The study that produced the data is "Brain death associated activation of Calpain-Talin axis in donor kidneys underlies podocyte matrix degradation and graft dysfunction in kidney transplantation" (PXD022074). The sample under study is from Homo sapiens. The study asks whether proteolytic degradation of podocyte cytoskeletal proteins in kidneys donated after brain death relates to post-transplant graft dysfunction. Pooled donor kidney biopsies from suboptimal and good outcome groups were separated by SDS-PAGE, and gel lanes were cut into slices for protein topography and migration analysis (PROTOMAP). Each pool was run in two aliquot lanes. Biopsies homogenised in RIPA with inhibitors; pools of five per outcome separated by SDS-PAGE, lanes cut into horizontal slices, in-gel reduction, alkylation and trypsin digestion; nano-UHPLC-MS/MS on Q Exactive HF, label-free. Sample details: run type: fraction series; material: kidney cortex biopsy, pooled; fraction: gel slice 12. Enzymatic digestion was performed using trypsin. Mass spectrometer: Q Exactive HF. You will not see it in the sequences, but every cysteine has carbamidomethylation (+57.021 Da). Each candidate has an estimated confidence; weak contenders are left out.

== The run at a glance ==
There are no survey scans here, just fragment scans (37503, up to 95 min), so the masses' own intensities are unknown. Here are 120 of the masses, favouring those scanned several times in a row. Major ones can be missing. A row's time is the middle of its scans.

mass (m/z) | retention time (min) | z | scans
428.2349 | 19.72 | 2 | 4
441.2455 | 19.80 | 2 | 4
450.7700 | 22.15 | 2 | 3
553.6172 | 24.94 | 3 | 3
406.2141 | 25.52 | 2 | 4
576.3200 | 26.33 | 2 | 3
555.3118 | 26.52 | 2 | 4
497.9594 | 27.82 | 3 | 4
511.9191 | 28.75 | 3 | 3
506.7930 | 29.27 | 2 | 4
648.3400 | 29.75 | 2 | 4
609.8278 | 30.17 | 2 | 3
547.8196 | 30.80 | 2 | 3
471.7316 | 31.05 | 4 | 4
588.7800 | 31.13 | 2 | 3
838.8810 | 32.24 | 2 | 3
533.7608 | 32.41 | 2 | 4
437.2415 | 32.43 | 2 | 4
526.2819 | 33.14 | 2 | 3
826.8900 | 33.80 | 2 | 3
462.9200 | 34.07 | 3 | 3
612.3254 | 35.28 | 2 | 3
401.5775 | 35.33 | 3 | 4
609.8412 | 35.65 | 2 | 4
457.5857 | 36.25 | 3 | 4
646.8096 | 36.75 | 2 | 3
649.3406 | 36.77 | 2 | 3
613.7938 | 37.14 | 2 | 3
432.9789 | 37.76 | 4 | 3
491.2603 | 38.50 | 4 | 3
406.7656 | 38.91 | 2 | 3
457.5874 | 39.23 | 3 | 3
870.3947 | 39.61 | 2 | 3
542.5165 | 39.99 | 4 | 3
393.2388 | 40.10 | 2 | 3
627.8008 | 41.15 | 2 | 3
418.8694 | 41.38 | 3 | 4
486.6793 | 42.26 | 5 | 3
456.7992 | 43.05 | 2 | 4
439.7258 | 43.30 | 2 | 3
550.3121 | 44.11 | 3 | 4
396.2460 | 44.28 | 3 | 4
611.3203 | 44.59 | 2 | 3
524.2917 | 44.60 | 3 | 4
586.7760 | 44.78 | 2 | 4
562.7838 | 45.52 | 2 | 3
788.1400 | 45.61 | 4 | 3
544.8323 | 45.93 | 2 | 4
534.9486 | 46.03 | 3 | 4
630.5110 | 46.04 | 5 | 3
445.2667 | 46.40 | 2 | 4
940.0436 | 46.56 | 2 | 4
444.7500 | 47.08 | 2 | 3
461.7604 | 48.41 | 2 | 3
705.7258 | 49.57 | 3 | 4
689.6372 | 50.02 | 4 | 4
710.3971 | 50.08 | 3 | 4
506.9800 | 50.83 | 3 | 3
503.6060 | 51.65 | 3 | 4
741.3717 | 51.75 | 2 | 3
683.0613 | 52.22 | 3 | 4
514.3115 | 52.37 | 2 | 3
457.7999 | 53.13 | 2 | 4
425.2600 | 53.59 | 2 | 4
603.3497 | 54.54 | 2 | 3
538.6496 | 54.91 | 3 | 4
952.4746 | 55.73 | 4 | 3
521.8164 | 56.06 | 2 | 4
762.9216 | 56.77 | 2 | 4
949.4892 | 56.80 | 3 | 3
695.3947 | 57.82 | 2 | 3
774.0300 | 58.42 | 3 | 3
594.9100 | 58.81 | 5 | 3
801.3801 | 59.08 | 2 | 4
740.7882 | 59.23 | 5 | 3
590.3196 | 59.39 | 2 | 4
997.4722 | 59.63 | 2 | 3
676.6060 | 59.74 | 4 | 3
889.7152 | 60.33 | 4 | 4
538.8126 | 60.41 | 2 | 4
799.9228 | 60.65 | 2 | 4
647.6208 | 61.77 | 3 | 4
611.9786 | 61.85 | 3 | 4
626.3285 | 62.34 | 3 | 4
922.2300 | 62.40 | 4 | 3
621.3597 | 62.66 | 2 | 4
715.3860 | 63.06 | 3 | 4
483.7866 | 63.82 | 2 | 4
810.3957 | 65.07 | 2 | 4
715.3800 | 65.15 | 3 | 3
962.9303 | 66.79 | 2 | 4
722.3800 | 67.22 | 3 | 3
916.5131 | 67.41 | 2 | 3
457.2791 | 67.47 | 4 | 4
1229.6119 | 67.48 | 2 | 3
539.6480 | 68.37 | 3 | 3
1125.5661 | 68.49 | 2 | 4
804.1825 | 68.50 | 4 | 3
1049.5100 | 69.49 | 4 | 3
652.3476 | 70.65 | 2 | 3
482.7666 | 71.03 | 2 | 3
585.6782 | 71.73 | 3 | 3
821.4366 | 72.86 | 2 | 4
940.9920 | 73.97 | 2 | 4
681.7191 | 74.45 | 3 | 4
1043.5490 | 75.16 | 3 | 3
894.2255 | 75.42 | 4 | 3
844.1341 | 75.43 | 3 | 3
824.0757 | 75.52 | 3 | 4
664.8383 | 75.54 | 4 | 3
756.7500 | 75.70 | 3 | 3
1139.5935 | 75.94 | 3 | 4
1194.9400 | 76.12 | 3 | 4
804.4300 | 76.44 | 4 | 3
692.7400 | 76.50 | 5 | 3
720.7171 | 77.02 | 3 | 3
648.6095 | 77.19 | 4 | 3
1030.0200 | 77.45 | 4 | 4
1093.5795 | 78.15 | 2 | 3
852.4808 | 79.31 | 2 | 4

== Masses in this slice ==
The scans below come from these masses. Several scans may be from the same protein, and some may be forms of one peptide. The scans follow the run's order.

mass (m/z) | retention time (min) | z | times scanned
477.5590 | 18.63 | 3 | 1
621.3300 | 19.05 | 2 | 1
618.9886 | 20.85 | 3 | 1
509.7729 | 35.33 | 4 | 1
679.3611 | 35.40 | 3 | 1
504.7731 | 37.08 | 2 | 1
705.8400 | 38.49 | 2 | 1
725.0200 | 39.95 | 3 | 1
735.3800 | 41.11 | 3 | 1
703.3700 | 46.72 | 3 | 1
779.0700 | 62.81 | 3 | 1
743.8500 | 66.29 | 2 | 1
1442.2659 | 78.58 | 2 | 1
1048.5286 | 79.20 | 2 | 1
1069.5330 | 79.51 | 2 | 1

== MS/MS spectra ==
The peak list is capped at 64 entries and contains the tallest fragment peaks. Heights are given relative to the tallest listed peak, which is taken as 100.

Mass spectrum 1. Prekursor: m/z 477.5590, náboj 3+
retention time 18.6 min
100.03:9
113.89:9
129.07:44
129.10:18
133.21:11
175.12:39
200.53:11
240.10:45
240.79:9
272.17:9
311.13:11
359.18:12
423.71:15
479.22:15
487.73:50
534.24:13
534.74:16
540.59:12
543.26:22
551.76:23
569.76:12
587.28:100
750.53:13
Match: EQAQQEEQRER [near certain]
Peaks accounted for:
y(1) 175.12
b(2)-H2O 240.10
b(3)-H2O 311.13
y(5)++ 359.18
y(6)++ 423.71
y(7)-NH3++ 479.22
y(7)++ 487.73
y(8)-NH3++ 543.26
y(8)++ 551.76
y(9)++ 587.28

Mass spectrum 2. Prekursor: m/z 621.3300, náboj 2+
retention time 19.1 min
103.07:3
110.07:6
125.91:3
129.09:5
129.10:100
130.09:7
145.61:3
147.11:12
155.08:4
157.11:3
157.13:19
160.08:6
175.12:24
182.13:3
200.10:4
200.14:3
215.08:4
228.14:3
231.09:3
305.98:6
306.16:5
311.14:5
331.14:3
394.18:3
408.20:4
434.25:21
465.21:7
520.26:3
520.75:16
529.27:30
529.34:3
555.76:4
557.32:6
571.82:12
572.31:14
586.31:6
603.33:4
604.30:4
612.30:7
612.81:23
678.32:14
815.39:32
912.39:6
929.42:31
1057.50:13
Match: ALKNHEDKMR [very likely]
Peaks accounted for:
immonium H 110.07
y(1)-H2O 157.11
a(2) 157.13
y(1) 175.12
y(2) 306.16
y(6)++ 408.20
y(3) 434.25
y(7)++ 465.21
y(8)-H2O++ 520.26
y(8)-NH3++ 520.75
y(8)++ 529.27
precursor-NH3++ 612.81
y(5) 678.32
y(6) 815.39
y(7)-NH3 912.39
y(7) 929.42
y(8) 1057.50

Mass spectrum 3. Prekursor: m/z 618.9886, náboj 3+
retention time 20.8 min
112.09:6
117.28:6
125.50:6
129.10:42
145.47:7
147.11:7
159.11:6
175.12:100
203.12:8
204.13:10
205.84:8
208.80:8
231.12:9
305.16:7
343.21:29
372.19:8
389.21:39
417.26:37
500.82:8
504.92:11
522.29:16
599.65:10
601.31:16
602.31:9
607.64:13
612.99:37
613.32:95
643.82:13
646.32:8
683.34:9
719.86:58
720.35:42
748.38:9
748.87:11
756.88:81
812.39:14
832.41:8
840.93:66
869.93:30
Match: VSRPENEQLRNDNKR [near certain]
Peaks accounted for:
immonium R-NH3 112.09
a(2) 159.11
y(1) 175.12
b(3) 343.21
y(3) 417.26
y(12)+++ 504.92
y(8)++ 522.29
precursor-H2O+++ 612.99
precursor-NH3+++ 613.32
y(10)++ 643.82
y(5) 646.32
b(6) 683.34
b(12)++ 719.86
y(12)-NH3++ 748.38
y(12)++ 756.88
b(7) 812.39
b(14)-NH3++ 832.41
b(14)++ 840.93
y(14)-NH3++ 869.93

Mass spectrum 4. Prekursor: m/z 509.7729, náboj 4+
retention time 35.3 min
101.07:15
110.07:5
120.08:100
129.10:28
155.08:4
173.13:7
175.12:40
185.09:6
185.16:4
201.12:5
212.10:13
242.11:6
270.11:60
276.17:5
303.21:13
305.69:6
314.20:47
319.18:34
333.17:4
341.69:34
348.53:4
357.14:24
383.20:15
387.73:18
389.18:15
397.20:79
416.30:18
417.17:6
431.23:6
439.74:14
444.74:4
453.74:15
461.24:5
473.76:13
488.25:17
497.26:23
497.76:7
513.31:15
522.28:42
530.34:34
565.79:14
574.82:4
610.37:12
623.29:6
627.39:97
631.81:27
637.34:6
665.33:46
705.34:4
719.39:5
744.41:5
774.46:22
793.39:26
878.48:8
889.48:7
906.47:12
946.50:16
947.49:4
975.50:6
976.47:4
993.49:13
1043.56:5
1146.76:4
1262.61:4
Match: IEREHQISPGDFPNLKR [near certain]
Peaks accounted for:
immonium Q 101.07
immonium H 110.07
immonium F 120.08
PG internal 155.08
IS-CO internal 173.13
y(1) 175.12
SP internal 185.09
IS internal 201.12
PN internal 212.10
SPG internal 242.11
PGD internal 270.11
y(2) 303.21
y(5)-NH3++ 305.69
y(5)++ 314.20
b(5)++ 333.17
y(9)+++ 348.53
SPGD internal 357.14
b(10)+++ 383.20
y(6)++ 387.73
b(6)++ 397.20
y(3) 416.30
PGDF internal 417.17
b(7)-H2O++ 444.74
b(7)++ 453.74
y(8)++ 473.76
b(8)-H2O++ 488.25
b(8)++ 497.26
y(4)-NH3 513.31
y(9)++ 522.28
y(4) 530.34
y(10)++ 565.79
y(5)-NH3 610.37
b(11)-NH3++ 623.29
y(5) 627.39
b(11)++ 631.81
a(5) 637.34
b(5) 665.33
b(12)++ 705.34
y(6) 774.46
b(6) 793.39
y(7) 889.48
b(7) 906.47
y(8) 946.50
b(8)-H2O 975.50
b(8)-NH3 976.47
y(9) 1043.56
b(11) 1262.61

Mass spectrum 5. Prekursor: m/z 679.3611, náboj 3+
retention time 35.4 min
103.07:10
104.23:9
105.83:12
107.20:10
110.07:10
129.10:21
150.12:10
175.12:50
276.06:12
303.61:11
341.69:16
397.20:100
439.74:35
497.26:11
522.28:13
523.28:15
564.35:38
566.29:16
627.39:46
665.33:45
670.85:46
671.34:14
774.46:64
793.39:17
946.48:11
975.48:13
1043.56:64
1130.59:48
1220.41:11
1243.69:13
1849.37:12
The same neutral mass as scan 4, in a different charge state and at about the same time. Recurring here: that scan's b(6), b(6)++, b(8)++, y(1), y(5), y(6), y(9) and y(9)++.
Match: IEREHQISPGDFPNLKR [very likely]
Peaks accounted for:
immonium H 110.07
y(1) 175.12
b(6)++ 397.20
b(8)++ 497.26
y(9)++ 522.28
y(5) 627.39
b(5) 665.33
y(6) 774.46
b(6) 793.39
y(9) 1043.56
y(10) 1130.59
y(11) 1243.69

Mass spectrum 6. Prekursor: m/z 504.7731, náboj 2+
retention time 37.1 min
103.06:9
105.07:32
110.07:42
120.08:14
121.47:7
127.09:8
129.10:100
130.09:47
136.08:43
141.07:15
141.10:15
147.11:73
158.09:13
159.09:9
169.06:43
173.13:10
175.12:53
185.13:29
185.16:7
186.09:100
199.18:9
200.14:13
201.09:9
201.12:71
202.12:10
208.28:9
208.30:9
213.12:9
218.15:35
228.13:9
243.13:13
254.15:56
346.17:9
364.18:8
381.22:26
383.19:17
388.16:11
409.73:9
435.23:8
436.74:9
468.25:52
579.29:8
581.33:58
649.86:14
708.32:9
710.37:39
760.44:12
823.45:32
Match: ANLEISYAK [near certain]
Peaks accounted for:
y(1)-H2O 129.10
y(1)-NH3 130.09
immonium Y 136.08
y(1) 147.11
a(2) 158.09
b(2)-NH3 169.06
b(2) 186.09
y(2)-H2O 200.14
y(2)-NH3 201.12
y(2) 218.15
NL internal 228.13
LE internal 243.13
y(3)-NH3 364.18
y(3) 381.22
y(4) 468.25
y(5) 581.33
y(6) 710.37
y(7) 823.45

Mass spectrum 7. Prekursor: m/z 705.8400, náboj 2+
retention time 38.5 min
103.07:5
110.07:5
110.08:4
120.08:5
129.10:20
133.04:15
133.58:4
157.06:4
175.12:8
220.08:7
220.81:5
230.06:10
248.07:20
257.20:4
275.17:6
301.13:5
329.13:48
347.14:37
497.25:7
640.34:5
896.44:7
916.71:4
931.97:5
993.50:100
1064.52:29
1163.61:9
Match: CSVAPGSVVEYSR [very likely]
Peaks accounted for:
a(1) 133.04
y(1) 175.12
a(2) 220.08
b(2)-H2O 230.06
b(2) 248.07
b(3)-H2O 329.13
b(3) 347.14
y(9)++ 497.25
y(8) 896.44
y(9) 993.50
y(10) 1064.52
y(11) 1163.61

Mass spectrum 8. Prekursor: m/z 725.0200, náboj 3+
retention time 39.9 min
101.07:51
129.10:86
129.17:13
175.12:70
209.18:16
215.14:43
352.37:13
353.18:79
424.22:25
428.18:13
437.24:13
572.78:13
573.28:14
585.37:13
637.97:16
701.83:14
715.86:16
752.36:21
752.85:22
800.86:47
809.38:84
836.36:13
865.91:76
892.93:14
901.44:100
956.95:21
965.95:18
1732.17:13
Match: ELQALNTEEAAEQRAEVDR with an M+1 precursor [very likely]
Peaks accounted for:
immonium Q 101.07
y(1) 175.12
a(2) 215.14
b(3)-H2O 353.18
b(4)-H2O 424.22
y(7)++ 437.24
y(10)++ 572.78
y(10)++ isotope 573.28
y(12)++ 701.83
y(13)++ 752.36
y(14)-NH3++ 800.86
y(14)++ 809.38
y(15)++ 865.91
y(16)-NH3++ 892.93
y(16)++ 901.44
y(17)-NH3++ 956.95

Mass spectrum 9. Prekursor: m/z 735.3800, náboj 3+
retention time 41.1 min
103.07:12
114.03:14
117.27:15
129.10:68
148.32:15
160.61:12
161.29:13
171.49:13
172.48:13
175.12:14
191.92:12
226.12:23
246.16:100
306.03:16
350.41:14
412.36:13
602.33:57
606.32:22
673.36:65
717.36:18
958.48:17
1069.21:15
Match: KEVKYEAPQATDGLAGALDAR with an M+1 precursor [likely]; else KEVKYEAPQ[+0.9840]ATDGLAGALDAR [long shot]
A deamidated peptide is hard to tell from a heavier isotope of the unmodified one.
Fragments explained for the first candidate:
y(1) 175.12
PQ internal 226.12
y(2) 246.16
y(6) 602.33
y(7) 673.36

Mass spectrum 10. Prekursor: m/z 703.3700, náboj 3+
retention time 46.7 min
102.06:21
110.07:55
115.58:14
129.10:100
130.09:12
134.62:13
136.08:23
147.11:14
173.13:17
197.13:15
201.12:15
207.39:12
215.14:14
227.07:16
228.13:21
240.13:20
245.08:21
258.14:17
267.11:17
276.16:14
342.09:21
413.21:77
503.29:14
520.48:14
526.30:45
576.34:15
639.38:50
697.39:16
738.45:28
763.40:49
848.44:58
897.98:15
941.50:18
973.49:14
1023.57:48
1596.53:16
Match: QDDELNLEKGDIVIIHEK [very likely]
Peaks accounted for:
immonium E 102.06
immonium H 110.07
y(1)-H2O 129.10
y(1)-NH3 130.09
y(1) 147.11
b(2)-NH3 227.07
LN internal 228.13
DE internal 245.08
y(2)-H2O 258.14
HE internal 267.11
y(2) 276.16
b(3)-NH3 342.09
y(3) 413.21
y(9)-H2O++ 503.29
y(4) 526.30
y(10)++ 576.34
y(5) 639.38
y(6) 738.45
b(15)++ 848.44
y(9) 1023.57

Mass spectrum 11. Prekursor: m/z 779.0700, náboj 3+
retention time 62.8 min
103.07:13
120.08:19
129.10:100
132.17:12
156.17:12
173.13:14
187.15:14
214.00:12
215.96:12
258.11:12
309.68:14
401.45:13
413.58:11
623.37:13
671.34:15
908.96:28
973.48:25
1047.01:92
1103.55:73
Match: KLFEAEEQDLFRDIQSLPR with an M+1 precursor [toss-up]
Peaks accounted for:
immonium F 120.08
EQ internal 258.11
y(15)++ 908.96
y(16)++ 973.48
y(17)++ 1047.01
y(18)++ 1103.55

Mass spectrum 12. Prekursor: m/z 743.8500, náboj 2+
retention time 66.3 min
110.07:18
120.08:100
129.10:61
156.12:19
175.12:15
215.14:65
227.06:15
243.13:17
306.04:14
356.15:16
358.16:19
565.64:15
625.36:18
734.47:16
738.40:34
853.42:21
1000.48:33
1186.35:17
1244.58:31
Match: LEDEFDMFALTR [near certain]
Peaks accounted for:
immonium F 120.08
y(1) 175.12
a(2) 215.14
b(2) 243.13
b(3) 358.16
y(6) 738.40
y(7) 853.42
y(8) 1000.48
y(10) 1244.58

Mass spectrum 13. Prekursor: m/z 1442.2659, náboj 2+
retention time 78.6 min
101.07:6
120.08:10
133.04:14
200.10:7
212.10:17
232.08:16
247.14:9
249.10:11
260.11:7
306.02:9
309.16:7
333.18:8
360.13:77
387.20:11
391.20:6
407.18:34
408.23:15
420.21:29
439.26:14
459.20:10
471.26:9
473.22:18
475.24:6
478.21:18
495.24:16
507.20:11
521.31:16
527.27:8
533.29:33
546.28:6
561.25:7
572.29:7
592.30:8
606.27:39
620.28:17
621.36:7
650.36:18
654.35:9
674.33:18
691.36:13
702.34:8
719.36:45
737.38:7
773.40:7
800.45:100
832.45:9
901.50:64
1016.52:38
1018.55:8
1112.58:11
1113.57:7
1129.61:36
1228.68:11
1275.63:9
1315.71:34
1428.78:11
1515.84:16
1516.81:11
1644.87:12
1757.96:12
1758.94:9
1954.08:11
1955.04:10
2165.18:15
Match: FVCAQLPNPVLESISVIDTPGILSGEK [near certain]
Peaks accounted for:
immonium Q 101.07
immonium F 120.08
immonium C(cam) 133.04
AQ internal 200.10
PN internal 212.10
CA internal 232.08
b(2) 247.14
VC internal 260.11
PNP internal 309.16
y(3) 333.18
CAQ internal 360.13
b(3) 407.18
PNPV internal 408.23
y(4) 420.21
PVLE internal 439.26
VCAQ internal 459.20
CAQL internal 473.22
b(4) 478.21
PNPVL internal 521.31
y(5) 533.29
b(5) 606.27
PNPVLE internal 650.36
a(6) 691.36
b(6) 719.36
y(8) 800.45
y(9) 901.50
y(10) 1016.52
y(11)-NH3 1112.58
y(11) 1129.61
y(12) 1228.68
y(13) 1315.71
y(16) 1644.87
y(17) 1757.96
y(19) 1954.08
y(21) 2165.18

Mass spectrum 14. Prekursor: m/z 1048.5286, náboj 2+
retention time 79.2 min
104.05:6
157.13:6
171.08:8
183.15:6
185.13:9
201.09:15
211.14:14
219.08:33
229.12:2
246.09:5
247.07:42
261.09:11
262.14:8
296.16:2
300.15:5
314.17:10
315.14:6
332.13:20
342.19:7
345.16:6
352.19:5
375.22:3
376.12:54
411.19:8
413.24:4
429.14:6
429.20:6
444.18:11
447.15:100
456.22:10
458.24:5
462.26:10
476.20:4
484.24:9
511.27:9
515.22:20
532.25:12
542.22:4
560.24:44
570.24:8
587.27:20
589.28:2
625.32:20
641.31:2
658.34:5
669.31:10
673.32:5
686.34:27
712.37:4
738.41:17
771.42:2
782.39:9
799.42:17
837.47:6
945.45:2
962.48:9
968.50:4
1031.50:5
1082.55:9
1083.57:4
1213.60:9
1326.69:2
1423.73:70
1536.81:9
Match: DMEALLPLMNMVIYSIDK [near certain]
Peaks accounted for:
immonium M 104.05
AL-CO internal 157.13
LP-CO internal 183.15
AL internal 185.13
EA internal 201.09
LP internal 211.14
a(2) 219.08
ID internal 229.12
MN internal 246.09
b(2) 247.07
ME internal 261.09
y(2) 262.14
EAL-H2O internal 296.16
EAL internal 314.17
MEA internal 332.13
NMV internal 345.16
y(3) 375.22
b(3) 376.12
b(4)-H2O 429.14
b(4) 447.15
PLMN internal 456.22
NMVI internal 458.24
y(4) 462.26
MNMV internal 476.20
a(5) 532.25
b(5)-H2O 542.22
b(5) 560.24
PLMNM internal 587.27
y(5) 625.32
b(6) 673.32
PLMNMV internal 686.34
y(12)++ 712.37
y(6) 738.41
y(7) 837.47
y(8) 968.50
y(9) 1082.55
y(10) 1213.60
y(11) 1326.69
y(12) 1423.73
y(13) 1536.81

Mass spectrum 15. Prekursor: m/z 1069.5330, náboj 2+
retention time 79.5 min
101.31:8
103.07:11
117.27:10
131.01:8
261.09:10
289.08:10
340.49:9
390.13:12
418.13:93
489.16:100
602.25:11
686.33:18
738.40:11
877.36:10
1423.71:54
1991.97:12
Match: [+26.0157]-DM[+15.9949]EALLPLMNMVIYSIDK [toss-up]
Peaks accounted for:
a(2) 261.09
b(2) 289.08
a(3) 390.13
b(3) 418.13
b(4) 489.16
b(5) 602.25
PLMNMV internal 686.33
y(6) 738.40
y(12) 1423.71
b(17) 1991.97

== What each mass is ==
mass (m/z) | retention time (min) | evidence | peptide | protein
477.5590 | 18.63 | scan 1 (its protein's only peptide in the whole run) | EQAQQEEQRER | TFEB (rests on one peptide)
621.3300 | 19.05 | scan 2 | ALKNHEDKMR | EHD3
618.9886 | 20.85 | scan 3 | VSRPENEQLRNDNKR | LSM14A
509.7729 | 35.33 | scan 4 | IEREHQISPGDFPNLKR | EHD3
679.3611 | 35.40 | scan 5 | IEREHQISPGDFPNLKR | EHD3
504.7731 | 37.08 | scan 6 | ANLEISYAK | NOSTRIN
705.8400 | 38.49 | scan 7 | CSVAPGSVVEYSR | FPGT
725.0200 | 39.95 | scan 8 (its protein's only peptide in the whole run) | ELQALNTEEAAEQRAEVDR with an M+1 precursor | HNF1B (rests on one peptide)
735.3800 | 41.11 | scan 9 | KEVKYEAPQATDGLAGALDAR with an M+1 precursor (uncertain) | TOM1
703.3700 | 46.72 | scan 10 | QDDELNLEKGDIVIIHEK | NOSTRIN
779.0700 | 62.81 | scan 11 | KLFEAEEQDLFRDIQSLPR with an M+1 precursor (uncertain) | EHD3, if the peptide is right
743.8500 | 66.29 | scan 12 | LEDEFDMFALTR | TOM1
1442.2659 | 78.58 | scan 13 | FVCAQLPNPVLESISVIDTPGILSGEK | EHD3
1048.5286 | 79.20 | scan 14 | DMEALLPLMNMVIYSIDK | CCDC47
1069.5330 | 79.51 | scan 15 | [+26.0157]-DM[+15.9949]EALLPLMNMVIYSIDK (only a guess) | CCDC47, if the peptide is right

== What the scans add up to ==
- Scans 2, 4, 5 and 13: 3 peptides of EH domain-containing protein 3 (EHD3, Q9NZN3). These scans cover residues 136-162, 206-215 and 342-358 of its 535 residues. Scan 11 may belong here too.
- Scans 6 and 10: 2 peptides of Nostrin (NOSTRIN, Q8IVI9). These scans cover residues 39-47 and 453-470 of its 506 residues.
- Scans 9 and 12: 2 peptides of Target of Myb1 membrane trafficking protein (TOM1, O60784). These scans cover residues 362-373 and 382-402 of its 492 residues.